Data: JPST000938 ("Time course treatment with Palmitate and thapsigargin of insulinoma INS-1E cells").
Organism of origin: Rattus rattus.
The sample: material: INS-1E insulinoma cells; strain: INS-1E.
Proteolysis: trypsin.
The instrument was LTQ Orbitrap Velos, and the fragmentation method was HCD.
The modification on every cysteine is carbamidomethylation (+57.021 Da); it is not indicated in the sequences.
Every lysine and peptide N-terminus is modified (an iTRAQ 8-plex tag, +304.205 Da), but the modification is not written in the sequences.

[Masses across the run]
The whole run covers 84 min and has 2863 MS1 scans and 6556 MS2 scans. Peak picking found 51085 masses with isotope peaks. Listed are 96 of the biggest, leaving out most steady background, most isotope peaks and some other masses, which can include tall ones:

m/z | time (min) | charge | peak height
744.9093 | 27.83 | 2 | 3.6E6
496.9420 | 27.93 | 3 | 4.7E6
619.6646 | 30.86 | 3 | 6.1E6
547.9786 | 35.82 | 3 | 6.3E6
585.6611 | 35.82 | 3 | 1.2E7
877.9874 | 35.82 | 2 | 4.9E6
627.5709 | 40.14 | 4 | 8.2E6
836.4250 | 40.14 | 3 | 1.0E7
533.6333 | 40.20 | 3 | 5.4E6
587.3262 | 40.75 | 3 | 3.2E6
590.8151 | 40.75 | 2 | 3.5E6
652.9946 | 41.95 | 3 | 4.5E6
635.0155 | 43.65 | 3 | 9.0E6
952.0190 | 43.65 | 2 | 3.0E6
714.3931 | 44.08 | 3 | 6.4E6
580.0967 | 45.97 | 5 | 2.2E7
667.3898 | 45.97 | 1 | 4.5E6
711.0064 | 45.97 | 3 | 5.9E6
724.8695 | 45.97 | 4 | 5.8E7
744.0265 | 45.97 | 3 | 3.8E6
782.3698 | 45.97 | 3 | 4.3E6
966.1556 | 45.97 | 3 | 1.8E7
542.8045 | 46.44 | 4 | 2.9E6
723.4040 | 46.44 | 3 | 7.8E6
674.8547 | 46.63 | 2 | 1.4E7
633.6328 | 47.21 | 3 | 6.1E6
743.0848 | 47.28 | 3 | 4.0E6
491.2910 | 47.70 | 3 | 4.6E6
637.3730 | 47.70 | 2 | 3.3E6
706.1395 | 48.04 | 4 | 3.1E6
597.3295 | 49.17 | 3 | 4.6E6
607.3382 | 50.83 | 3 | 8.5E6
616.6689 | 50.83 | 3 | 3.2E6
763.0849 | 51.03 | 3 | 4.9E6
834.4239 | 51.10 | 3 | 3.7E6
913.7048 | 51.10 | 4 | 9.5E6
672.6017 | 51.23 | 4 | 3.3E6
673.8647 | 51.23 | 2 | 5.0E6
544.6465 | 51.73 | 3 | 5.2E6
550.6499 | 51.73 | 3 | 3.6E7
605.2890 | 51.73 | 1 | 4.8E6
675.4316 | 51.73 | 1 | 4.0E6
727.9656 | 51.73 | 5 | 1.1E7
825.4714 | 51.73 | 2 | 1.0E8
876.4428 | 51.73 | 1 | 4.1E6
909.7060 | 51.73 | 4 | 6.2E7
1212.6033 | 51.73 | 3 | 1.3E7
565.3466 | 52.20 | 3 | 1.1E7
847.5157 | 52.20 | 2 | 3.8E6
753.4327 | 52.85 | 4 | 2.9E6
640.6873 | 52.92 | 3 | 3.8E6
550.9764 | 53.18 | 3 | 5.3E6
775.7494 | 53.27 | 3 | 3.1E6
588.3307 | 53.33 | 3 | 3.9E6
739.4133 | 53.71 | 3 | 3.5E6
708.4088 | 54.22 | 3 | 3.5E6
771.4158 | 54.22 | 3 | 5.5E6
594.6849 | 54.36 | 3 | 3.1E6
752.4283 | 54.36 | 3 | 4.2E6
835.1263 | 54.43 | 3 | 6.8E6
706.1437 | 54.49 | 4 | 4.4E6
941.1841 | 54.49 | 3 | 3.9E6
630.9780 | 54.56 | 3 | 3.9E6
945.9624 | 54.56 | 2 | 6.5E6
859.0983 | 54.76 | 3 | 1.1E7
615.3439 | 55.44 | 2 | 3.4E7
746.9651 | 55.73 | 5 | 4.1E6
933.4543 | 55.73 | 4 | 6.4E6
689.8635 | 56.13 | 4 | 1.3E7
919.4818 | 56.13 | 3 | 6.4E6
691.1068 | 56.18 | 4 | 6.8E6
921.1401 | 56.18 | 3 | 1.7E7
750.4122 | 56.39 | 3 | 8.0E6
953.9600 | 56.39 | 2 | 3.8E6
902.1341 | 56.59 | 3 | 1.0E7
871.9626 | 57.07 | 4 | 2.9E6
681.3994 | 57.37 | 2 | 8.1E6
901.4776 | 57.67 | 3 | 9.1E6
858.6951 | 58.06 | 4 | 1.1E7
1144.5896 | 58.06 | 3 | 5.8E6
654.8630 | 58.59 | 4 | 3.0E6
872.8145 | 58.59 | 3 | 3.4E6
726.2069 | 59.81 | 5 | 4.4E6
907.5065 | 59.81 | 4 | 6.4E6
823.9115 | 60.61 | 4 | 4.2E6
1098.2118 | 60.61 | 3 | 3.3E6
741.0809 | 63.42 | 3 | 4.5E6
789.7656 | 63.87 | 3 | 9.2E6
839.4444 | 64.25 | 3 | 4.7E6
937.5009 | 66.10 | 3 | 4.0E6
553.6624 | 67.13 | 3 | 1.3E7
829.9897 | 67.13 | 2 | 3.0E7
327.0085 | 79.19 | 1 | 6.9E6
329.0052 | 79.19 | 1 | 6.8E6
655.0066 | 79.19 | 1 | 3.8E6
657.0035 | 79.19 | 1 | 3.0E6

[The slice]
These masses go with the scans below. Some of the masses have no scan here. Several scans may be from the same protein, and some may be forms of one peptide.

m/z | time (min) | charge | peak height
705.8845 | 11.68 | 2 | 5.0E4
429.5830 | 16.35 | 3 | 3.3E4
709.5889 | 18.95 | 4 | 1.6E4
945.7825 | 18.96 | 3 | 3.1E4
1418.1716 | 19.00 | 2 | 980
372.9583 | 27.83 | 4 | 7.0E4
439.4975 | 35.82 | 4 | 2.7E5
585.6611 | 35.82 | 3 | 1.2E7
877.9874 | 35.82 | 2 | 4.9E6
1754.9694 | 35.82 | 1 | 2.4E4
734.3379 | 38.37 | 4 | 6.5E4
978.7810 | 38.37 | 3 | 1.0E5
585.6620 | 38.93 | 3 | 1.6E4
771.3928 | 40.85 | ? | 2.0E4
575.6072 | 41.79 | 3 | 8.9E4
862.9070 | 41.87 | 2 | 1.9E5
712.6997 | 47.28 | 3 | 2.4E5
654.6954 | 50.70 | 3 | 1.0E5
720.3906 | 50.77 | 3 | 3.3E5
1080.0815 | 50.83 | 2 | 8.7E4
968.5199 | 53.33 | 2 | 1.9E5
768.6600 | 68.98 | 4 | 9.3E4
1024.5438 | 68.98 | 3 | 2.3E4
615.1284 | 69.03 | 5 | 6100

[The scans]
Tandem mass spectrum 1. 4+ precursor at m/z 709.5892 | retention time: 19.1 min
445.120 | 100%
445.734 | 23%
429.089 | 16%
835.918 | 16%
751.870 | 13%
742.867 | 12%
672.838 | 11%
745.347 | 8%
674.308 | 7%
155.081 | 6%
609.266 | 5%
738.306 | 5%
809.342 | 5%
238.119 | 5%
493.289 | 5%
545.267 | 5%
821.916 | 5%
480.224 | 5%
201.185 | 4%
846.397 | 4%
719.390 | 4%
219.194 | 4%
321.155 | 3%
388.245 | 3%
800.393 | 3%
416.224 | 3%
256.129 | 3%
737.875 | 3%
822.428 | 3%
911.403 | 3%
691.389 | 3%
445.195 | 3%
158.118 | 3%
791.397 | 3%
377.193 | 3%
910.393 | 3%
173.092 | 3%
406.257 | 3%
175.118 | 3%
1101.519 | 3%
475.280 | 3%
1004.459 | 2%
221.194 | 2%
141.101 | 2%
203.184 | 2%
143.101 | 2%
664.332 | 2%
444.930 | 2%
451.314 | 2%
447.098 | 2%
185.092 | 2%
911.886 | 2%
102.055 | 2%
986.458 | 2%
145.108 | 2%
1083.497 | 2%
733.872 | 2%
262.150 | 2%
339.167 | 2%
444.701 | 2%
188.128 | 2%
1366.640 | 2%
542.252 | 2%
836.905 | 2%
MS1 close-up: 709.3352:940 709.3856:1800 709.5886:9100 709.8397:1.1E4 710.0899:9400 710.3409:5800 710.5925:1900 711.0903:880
Match: TSPEPQREDASPAPGTTAEEAM[+15.9949]SR
Est. probability: 99%
Protein: Large proline-rich protein BAG6 (Bag6, Q6MG49, Rattus norvegicus)
Marked peaks:
immonium E 102.055
y1 175.118
internal-ASP-H2O 238.119
internal-ASP 256.129
y2 262.150
b1 406.257
y4-CH4SO 416.224
b2-H2O 475.280
y4 480.224
b2 493.289
y5-CH4SO 545.267
y5 609.266
b9-NH3(2+) 664.332
b9(2+) 672.838
y6-CH4SO 674.308
a4 691.389
b4 719.390
y6 738.306
b11-H2O(2+) 742.867
y7-CH4SO 745.347
b11(2+) 751.870
b12-H2O(2+) 791.397
b12(2+) 800.393
y7 809.342
b13(2+) 835.918
y8-CH4SO 846.397
y8 910.393
y8 isotope 911.403
y10-CH4SO 1004.459
y11-CH4SO 1101.519

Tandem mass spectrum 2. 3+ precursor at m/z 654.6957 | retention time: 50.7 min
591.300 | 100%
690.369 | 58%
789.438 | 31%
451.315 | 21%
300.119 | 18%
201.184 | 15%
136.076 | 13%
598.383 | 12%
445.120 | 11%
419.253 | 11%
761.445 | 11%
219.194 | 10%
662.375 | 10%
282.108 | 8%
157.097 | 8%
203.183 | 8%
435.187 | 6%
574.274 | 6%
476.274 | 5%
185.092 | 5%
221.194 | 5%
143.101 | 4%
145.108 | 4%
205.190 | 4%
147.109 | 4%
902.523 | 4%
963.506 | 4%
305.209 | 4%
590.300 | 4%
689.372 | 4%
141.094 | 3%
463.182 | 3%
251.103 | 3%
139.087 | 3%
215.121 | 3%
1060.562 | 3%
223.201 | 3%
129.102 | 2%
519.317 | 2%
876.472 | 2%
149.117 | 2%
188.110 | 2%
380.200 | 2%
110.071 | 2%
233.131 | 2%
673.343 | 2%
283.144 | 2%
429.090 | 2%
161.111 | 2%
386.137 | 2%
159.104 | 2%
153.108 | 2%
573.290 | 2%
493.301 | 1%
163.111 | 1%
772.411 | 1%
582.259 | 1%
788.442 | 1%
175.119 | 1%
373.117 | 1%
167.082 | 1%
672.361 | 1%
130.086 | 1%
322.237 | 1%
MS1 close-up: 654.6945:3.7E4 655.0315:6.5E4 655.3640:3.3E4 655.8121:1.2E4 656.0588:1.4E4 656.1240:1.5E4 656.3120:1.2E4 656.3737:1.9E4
Match: NGDVVIPSDYFK
Est. probability: 99%
Protein: Neogenin (Neo1, P97603, Rattus norvegicus)
Marked peaks:
immonium Y 136.076
internal-PS-CO 157.097
internal-PS-H2O 167.082
internal-PS 185.092
internal-PSD-H2O 282.108
internal-PSD 300.119
cleaved tag 305.209
b1 419.253
y1 451.315
internal-PSDY 463.182
b2 476.274
b3-H2O 573.290
b3-NH3 574.274
b3 591.300
y2 598.383
a4 662.375
b4-H2O 672.361
b4-NH3 673.343
b4 690.369
y3 761.445
y11(2+) 772.411
b5 789.438
y4 876.472
b6 902.523
y5 963.506
y6 1060.562

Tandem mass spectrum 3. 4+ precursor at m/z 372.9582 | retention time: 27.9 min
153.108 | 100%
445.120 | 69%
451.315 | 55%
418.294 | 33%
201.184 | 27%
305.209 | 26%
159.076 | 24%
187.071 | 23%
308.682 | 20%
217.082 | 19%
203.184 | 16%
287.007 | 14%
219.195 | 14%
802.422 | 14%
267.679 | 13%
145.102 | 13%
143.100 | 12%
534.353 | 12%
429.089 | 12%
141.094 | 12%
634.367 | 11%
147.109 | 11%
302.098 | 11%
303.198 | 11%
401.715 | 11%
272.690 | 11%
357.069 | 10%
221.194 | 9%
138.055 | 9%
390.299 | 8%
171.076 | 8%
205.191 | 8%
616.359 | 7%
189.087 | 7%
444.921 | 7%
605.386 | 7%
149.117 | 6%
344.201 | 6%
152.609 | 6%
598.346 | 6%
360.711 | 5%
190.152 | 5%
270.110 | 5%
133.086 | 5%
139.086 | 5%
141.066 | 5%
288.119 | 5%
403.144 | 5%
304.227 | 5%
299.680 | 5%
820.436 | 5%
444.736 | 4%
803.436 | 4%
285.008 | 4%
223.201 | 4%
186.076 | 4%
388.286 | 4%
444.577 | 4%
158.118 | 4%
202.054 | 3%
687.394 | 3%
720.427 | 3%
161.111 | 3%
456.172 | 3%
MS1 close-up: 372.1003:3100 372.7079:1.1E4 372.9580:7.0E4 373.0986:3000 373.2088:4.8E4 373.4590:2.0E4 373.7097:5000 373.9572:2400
Match: none found

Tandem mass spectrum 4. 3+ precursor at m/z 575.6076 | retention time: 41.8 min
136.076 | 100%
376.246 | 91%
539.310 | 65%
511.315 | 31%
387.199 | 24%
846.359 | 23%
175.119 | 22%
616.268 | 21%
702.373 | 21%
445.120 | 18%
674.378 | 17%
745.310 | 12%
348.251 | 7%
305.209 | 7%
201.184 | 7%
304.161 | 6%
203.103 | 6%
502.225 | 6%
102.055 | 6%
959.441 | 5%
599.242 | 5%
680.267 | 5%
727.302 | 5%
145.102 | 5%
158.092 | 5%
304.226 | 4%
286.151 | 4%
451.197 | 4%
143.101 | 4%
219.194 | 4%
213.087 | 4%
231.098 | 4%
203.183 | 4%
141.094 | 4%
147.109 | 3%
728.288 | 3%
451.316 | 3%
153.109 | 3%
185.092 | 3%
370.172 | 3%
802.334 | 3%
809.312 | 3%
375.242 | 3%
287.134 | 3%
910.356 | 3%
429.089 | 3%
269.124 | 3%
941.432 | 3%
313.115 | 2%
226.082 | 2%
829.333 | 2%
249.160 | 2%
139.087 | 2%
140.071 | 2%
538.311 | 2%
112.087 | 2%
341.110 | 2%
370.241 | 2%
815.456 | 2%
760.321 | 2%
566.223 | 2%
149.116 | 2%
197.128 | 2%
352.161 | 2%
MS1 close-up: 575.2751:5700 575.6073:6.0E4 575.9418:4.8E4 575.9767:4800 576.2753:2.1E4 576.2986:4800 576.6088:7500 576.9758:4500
Match: AYYLTENDM[+15.9949]ER
Est. probability: 99%
Protein: Syndetin (Vps50, F1LSG8, Rattus norvegicus)
Marked peaks:
immonium E 102.055
immonium R-NH3 112.087
immonium Y 136.076
y1-NH3 158.092
y1 175.119
internal-TE-CO 203.103
internal-TE-H2O 213.087
internal-TE 231.098
y2-H2O 286.151
y2-NH3 287.134
y2 304.161
cleaved tag 305.209
a1 348.251
b1 376.246
y3-CH4SO 387.199
y3 451.197
y4-CH4SO 502.225
a2 511.315
b2 539.310
y4 566.223
y5-CH4SO 616.268
a3 674.378
y5 680.267
b3 702.373
y6-CH4SO 745.310
y6 809.312
b4 815.456
y7-CH4SO 846.359
y7 910.356
y8-CH4SO 959.441

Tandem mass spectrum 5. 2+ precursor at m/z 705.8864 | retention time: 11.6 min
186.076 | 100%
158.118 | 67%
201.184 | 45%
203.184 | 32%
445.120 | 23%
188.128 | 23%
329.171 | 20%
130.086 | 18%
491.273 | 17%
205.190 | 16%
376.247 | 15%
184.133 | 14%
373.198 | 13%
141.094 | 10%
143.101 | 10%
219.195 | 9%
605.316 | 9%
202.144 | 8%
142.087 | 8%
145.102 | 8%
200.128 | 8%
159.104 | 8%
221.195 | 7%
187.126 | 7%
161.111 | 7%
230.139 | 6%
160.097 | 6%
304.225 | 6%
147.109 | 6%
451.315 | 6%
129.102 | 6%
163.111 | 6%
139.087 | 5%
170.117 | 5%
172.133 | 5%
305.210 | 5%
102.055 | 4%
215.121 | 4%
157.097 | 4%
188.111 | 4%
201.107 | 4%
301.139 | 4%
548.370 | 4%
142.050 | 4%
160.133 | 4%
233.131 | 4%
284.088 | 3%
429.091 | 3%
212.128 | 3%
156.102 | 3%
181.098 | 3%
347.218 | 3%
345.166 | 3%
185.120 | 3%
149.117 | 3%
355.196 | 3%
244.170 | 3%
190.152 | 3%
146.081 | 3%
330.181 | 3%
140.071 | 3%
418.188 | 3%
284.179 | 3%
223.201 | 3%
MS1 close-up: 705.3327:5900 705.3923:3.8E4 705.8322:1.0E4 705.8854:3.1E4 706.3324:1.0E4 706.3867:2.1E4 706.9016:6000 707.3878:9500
Match: ADNEEPK
Est. probability: 90%
Protein: Nuclear pore complex protein Nup153 (Nup153, P49791, Rattus norvegicus)
Marked peaks:
immonium E 102.055
cleaved tag 305.210
b1 376.247
y1 451.315
b2 491.273
y2 548.370
b3 605.316

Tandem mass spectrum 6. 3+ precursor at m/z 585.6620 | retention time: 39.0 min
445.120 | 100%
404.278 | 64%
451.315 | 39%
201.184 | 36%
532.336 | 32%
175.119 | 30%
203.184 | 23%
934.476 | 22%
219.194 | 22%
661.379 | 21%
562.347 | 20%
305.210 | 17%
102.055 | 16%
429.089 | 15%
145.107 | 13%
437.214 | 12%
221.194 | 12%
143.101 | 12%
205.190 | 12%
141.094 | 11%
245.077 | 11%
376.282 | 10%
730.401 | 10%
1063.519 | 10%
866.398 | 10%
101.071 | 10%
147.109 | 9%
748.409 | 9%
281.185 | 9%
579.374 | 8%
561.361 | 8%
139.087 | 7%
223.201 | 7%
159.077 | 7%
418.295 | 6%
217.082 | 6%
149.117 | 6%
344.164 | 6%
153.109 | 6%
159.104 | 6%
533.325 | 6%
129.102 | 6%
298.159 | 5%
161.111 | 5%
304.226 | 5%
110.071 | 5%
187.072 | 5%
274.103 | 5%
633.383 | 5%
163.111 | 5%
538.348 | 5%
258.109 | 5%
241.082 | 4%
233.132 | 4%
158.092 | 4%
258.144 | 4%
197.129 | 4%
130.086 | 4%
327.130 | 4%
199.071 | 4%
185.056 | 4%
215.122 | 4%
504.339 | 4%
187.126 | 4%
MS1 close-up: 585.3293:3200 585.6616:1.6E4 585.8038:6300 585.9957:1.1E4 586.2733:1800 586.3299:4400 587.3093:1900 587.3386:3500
Match: VQESADELQK
Est. probability: 99%
Protein: ADP-ribosylation factor 5 (Arf5, P84083, Rattus norvegicus)
Marked peaks:
immonium Q 101.071
immonium E 102.055
internal-SAD 274.103
cleaved tag 305.210
a1 376.282
b1 404.278
y1 451.315
a2 504.339
b2 532.336
y2-H2O 561.361
y2-NH3 562.347
y2 579.374
a3 633.383
b3 661.379
b4-H2O 730.401
b4 748.409
b6 934.476
b7 1063.519

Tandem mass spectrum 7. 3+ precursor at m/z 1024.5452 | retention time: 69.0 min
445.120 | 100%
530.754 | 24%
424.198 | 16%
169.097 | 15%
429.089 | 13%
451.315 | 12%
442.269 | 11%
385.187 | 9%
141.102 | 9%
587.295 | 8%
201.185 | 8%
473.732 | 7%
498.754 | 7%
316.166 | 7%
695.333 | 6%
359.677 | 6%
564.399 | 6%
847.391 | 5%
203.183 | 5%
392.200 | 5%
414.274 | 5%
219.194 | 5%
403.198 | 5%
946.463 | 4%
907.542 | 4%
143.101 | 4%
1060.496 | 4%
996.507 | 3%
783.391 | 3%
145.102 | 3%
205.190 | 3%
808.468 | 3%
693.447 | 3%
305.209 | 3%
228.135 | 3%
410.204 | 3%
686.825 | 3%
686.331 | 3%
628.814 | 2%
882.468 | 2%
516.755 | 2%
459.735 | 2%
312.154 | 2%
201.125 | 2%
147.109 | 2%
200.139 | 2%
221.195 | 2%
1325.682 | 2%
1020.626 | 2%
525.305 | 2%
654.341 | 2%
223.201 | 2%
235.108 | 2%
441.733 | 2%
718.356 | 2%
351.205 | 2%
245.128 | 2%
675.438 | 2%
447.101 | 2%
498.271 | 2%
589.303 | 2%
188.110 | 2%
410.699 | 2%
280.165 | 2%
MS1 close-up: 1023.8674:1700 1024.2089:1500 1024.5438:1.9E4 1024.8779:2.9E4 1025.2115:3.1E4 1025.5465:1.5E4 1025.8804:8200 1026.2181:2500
Match: HM[+15.9949]EEVNLTDFPAFSIIVDELK
Est. probability: 99%
Protein: RCG25289 (Epm2aip1, A6I3J2, Rattus norvegicus)
Marked peaks:
cleaved tag 305.209
internal-FPA 316.166
b3(2+) 359.677
internal-PAFS 403.198
a1 414.274
b4(2+) 424.198
b1 442.269
y1 451.315
b5(2+) 473.732
b2-CH4SO 525.305
b6(2+) 530.754
y2 564.399
b7(2+) 587.295
b2 589.303
b8-H2O(2+) 628.814
b3-CH4SO 654.341
y3-H2O 675.438
b9-H2O(2+) 686.331
b9-NH3(2+) 686.825
y3 693.447
b9(2+) 695.333
b3 718.356
b4-CH4SO 783.391
y4 808.468
b4 847.391
b5-CH4SO 882.468
y5 907.542
b5 946.463
b6-CH4SO 996.507
y6 1020.626
b6 1060.496

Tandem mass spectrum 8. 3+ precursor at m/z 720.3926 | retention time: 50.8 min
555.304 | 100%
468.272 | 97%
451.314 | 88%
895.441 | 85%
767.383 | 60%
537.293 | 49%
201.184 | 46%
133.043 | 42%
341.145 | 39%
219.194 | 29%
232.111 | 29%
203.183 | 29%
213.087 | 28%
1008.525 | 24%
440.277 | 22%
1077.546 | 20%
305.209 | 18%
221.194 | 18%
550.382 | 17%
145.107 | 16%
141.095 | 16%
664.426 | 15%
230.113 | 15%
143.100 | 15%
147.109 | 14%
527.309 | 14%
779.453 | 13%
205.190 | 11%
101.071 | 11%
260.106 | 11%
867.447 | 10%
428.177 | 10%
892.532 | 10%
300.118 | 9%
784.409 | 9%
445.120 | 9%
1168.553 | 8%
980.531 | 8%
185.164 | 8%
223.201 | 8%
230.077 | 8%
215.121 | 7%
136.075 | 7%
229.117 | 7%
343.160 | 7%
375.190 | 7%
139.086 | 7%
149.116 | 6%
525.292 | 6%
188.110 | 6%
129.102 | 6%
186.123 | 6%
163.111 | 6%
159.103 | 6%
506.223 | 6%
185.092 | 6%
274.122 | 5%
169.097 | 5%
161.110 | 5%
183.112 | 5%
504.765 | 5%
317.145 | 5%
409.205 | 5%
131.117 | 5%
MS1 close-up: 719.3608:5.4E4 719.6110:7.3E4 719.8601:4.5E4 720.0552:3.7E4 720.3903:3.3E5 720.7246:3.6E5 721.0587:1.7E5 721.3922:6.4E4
Match: YSPDQLCVLDNVK
Est. probability: 99%
Protein: HEAT repeat-containing protein 3 (Heatr3, D3ZV81, Rattus norvegicus)
Marked peaks:
immonium Q 101.071
immonium C(cam) 133.043
immonium Y 136.075
internal-SP 185.092
internal-PD 213.087
internal-LD 229.117
internal-DN 230.077
internal-CV-CO 232.111
internal-CV 260.106
internal-LC 274.122
internal-SPD 300.118
cleaved tag 305.209
internal-PDQ 341.145
internal-LDN 343.160
internal-SPDQ 428.177
a1 440.277
y1 451.314
b1 468.272
a2 527.309
b2-H2O 537.293
y2 550.382
b2 555.304
y3 664.426
b4 767.383
y4 779.453
a5 867.447
y5 892.532
b5 895.441
a6 980.531
b6 1008.525
b7 1168.553

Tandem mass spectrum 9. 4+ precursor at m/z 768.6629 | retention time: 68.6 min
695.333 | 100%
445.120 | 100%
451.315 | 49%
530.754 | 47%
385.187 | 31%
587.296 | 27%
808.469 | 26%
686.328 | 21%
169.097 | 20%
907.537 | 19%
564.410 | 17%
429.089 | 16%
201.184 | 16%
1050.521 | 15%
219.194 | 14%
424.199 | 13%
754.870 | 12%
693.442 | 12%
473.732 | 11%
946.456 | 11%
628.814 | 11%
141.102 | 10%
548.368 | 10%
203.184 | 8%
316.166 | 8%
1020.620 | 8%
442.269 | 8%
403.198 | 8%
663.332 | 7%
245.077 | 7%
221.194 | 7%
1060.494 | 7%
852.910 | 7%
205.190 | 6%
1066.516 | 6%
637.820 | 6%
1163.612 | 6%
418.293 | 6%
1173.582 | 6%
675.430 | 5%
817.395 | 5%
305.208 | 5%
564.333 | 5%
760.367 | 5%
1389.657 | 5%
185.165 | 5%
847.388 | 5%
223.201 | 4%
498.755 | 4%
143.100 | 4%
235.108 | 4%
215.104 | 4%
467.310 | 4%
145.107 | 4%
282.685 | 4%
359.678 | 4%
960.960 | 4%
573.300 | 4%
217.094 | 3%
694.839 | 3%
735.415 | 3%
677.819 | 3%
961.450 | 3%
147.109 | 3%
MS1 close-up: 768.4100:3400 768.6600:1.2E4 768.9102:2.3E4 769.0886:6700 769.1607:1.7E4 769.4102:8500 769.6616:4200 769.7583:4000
Same neutral mass as scan 7, at another charge and at about the same time. Shared peaks include that scan's b6(2+), b7(2+), b9(2+), y1, y3, y4, y5 and y6.
Match: HM[+15.9949]EEVNLTDFPAFSIIVDELK
Est. probability: 99%
Protein: RCG25289 (Epm2aip1, A6I3J2, Rattus norvegicus)
Marked peaks:
internal-PA-CO 141.102
internal-PA 169.097
internal-VD 215.104
internal-FS-H2O 217.094
internal-FS 235.108
internal-DE 245.077
cleaved tag 305.208
internal-FPA 316.166
b3(2+) 359.678
internal-PAFS 403.198
b4(2+) 424.199
b1 442.269
y1 451.315
b5(2+) 473.732
b6(2+) 530.754
b7(2+) 587.296
b8-H2O(2+) 628.814
b8(2+) 637.820
y3-H2O 675.430
b9-H2O(2+) 686.328
y3 693.442
b9(2+) 695.333
y4 808.469
b11(2+) 817.395
b4 847.388
b12(2+) 852.910
y5 907.537
b5 946.456
b14-H2O(2+) 960.960
b14-NH3(2+) 961.450
y6 1020.620
b6 1060.494
b7 1173.582
b9 1389.657

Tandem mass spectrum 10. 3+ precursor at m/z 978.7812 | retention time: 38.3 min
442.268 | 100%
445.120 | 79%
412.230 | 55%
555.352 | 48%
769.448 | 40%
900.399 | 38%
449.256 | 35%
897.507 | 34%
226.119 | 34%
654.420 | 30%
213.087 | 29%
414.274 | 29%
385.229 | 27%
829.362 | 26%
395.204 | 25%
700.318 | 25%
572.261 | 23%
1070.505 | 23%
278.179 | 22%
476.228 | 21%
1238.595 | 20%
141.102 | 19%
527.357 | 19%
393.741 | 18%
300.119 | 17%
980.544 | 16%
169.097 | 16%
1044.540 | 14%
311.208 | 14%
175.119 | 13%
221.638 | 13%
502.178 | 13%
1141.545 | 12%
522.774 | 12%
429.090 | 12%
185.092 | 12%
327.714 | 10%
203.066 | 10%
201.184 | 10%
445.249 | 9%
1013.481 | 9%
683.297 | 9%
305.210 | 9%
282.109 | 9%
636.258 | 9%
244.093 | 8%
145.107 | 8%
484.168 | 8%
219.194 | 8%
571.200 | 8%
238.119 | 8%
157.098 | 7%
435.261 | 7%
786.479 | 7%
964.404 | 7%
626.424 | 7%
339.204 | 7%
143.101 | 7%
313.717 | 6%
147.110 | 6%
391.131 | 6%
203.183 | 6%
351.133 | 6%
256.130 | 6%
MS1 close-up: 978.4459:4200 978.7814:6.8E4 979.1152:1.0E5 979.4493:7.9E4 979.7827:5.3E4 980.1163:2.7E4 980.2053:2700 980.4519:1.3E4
Match: HLVDQM[+15.9949]PDSSDSPAGLAEQCPGM[+15.9949]R
Est. probability: 90%
Protein: Cyclin-dependent kinase inhibitor 1B (Cdkn1b, A0ABK0LCD0, Rattus norvegicus)
Marked peaks:
internal-PA-CO 141.102
internal-SP-CO 157.098
internal-PA 169.097
y1 175.119
internal-SP 185.092
internal-DS 203.066
internal-PD 213.087
b1(2+) 221.638
internal-PAG 226.119
internal-SPA-H2O 238.119
internal-DQ 244.093
internal-SPA 256.130
b2(2+) 278.179
internal-PDS-H2O 282.109
internal-PDS 300.119
cleaved tag 305.210
b3(2+) 327.714
internal-PAGL 339.204
b4(2+) 385.229
internal-DQM[+15.9949] 391.131
y4-CH4SO 412.230
a1 414.274
b1 442.268
b5(2+) 449.256
y4 476.228
internal-PDSSD 502.178
b6(2+) 522.774
a2 527.357
b2 555.352
y5-CH4SO 572.261
a3 626.424
y5 636.258
b3 654.420
y6-CH4SO 700.318
b4 769.448
y7-CH4SO 829.362
b5 897.507
y8-CH4SO 900.399
y8 964.404
b6-CH4SO 980.544
y9-CH4SO 1013.481
b6 1044.540
y10-CH4SO 1070.505
y11-CH4SO 1141.545
b8-H2O 1238.595

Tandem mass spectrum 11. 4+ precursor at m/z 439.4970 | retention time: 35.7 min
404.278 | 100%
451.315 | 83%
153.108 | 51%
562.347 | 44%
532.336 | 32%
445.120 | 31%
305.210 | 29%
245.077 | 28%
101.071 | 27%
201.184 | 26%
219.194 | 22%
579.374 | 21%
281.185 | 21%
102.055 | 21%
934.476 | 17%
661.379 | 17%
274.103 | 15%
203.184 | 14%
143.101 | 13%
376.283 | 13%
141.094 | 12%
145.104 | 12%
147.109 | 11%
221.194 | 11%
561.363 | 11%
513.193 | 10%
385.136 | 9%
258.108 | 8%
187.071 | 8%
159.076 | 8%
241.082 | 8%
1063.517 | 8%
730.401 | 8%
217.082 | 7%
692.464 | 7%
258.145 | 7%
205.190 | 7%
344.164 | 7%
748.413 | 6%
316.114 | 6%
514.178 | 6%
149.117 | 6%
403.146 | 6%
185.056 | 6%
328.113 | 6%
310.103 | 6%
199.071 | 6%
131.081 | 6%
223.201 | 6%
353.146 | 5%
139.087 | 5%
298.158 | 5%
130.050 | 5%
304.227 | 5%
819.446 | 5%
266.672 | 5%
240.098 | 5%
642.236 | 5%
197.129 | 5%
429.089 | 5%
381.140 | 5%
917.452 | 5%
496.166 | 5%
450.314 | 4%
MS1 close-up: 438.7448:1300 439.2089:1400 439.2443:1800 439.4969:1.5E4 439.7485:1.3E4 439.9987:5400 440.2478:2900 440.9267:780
The same neutral mass as scan 6, at another charge, but 3 min earlier. Shared peaks include that scan's b1, b2, b3, b4, b6, b7, y1 and y2.
Match: VQESADELQK
Est. probability: 99%
Protein: ADP-ribosylation factor 5 (Arf5, P84083, Rattus norvegicus)
Marked peaks:
immonium Q 101.071
immonium E 102.055
internal-SAD 274.103
cleaved tag 305.210
internal-ADE 316.114
a1 376.283
internal-ESAD 403.146
b1 404.278
y1 451.315
b2 532.336
y2-H2O 561.363
y2-NH3 562.347
y2 579.374
b3 661.379
y3 692.464
b4-H2O 730.401
b4 748.413
b5 819.446
b6-NH3 917.452
b6 934.476
b7 1063.517

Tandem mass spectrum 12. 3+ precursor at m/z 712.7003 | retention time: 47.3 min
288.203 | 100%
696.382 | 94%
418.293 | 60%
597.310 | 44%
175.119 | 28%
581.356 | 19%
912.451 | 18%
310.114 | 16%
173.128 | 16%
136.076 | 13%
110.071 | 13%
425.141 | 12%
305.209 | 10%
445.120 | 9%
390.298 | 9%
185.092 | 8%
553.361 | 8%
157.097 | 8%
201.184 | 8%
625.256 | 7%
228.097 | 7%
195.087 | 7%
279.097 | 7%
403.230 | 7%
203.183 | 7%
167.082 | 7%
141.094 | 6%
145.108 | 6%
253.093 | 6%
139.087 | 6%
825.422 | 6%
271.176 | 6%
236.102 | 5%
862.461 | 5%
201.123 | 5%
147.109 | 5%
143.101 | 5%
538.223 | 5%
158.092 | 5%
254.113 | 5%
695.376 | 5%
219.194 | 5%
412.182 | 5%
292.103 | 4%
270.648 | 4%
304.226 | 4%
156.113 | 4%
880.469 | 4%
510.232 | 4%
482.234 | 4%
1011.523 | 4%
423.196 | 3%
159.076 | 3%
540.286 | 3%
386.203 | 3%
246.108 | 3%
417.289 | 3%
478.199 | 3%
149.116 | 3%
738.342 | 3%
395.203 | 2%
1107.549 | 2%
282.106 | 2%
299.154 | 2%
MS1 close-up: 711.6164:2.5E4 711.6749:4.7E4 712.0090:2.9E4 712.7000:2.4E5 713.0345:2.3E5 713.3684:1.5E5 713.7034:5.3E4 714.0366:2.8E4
Match: LYDPSSGTVSLDGHDIR
Est. probability: 99%
Protein: ATP-binding cassette sub-family B member 10, mitochondrial (Abcb10, Q5FVL8, Rattus norvegicus)
Marked peaks:
immonium H 110.071
immonium Y 136.076
internal-PS-CO 157.097
y1-NH3 158.092
internal-GT 159.076
internal-PS-H2O 167.082
internal-TV-CO 173.128
y1 175.119
internal-PS 185.092
internal-GH 195.087
internal-TV 201.123
internal-SGT-H2O 228.097
internal-SGT 246.108
internal-HD 253.093
y4(2+) 270.648
y2-NH3 271.176
internal-YD 279.097
y2 288.203
y5(2+) 299.154
cleaved tag 305.209
internal-DGH 310.114
y3-NH3 386.203
a1 390.298
y3 403.230
b1 418.293
internal-LDGH 423.196
internal-DGHD 425.141
y4 540.286
a2 553.361
b2 581.356
y5 597.310
b3 696.382
y7 825.422
b5-H2O 862.461
b5 880.469
y8 912.451
y9 1011.523
b8-H2O 1107.549

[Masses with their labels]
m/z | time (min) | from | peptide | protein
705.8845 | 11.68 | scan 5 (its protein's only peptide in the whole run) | ADNEEPK | Nup153 (rests on one peptide)
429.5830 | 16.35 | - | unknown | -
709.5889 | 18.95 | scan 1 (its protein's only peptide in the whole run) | TSPEPQREDASPAPGTTAEEAM[+15.9949]SR | Bag6 (rests on one peptide)
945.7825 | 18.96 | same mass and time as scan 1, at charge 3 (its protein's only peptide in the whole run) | TSPEPQREDASPAPGTTAEEAM[+15.9949]SR | Bag6 (rests on one peptide)
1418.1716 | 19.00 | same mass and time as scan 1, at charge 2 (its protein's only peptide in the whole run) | TSPEPQREDASPAPGTTAEEAM[+15.9949]SR | Bag6 (rests on one peptide)
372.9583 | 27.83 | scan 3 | unknown | -
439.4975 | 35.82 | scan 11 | VQESADELQK | Arf5
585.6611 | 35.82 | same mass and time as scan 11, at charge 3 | VQESADELQK | Arf5
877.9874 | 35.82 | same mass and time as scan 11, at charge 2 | VQESADELQK | Arf5
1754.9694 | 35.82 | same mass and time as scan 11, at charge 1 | VQESADELQK | Arf5
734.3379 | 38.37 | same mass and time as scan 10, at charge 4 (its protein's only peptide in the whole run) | HLVDQM[+15.9949]PDSSDSPAGLAEQCPGM[+15.9949]R | Cdkn1b (rests on one peptide)
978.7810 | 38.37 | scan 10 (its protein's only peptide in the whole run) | HLVDQM[+15.9949]PDSSDSPAGLAEQCPGM[+15.9949]R | Cdkn1b (rests on one peptide)
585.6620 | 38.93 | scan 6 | VQESADELQK | Arf5
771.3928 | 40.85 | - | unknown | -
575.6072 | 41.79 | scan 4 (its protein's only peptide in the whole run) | AYYLTENDM[+15.9949]ER | Vps50 (rests on one peptide)
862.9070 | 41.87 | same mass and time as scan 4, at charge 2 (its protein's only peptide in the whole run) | AYYLTENDM[+15.9949]ER | Vps50 (rests on one peptide)
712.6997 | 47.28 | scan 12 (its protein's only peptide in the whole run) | LYDPSSGTVSLDGHDIR | Abcb10 (rests on one peptide)
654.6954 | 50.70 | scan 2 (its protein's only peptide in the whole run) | NGDVVIPSDYFK | Neo1 (rests on one peptide)
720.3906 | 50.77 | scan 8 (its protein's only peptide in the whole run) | YSPDQLCVLDNVK | Heatr3 (rests on one peptide)
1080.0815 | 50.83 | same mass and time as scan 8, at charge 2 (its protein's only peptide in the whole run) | YSPDQLCVLDNVK | Heatr3 (rests on one peptide)
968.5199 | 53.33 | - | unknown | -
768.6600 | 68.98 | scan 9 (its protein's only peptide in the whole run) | HM[+15.9949]EEVNLTDFPAFSIIVDELK | Epm2aip1 (rests on one peptide)
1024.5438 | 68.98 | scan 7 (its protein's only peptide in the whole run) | HM[+15.9949]EEVNLTDFPAFSIIVDELK | Epm2aip1 (rests on one peptide)
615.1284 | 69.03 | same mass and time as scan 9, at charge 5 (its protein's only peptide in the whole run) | HM[+15.9949]EEVNLTDFPAFSIIVDELK | Epm2aip1 (rests on one peptide)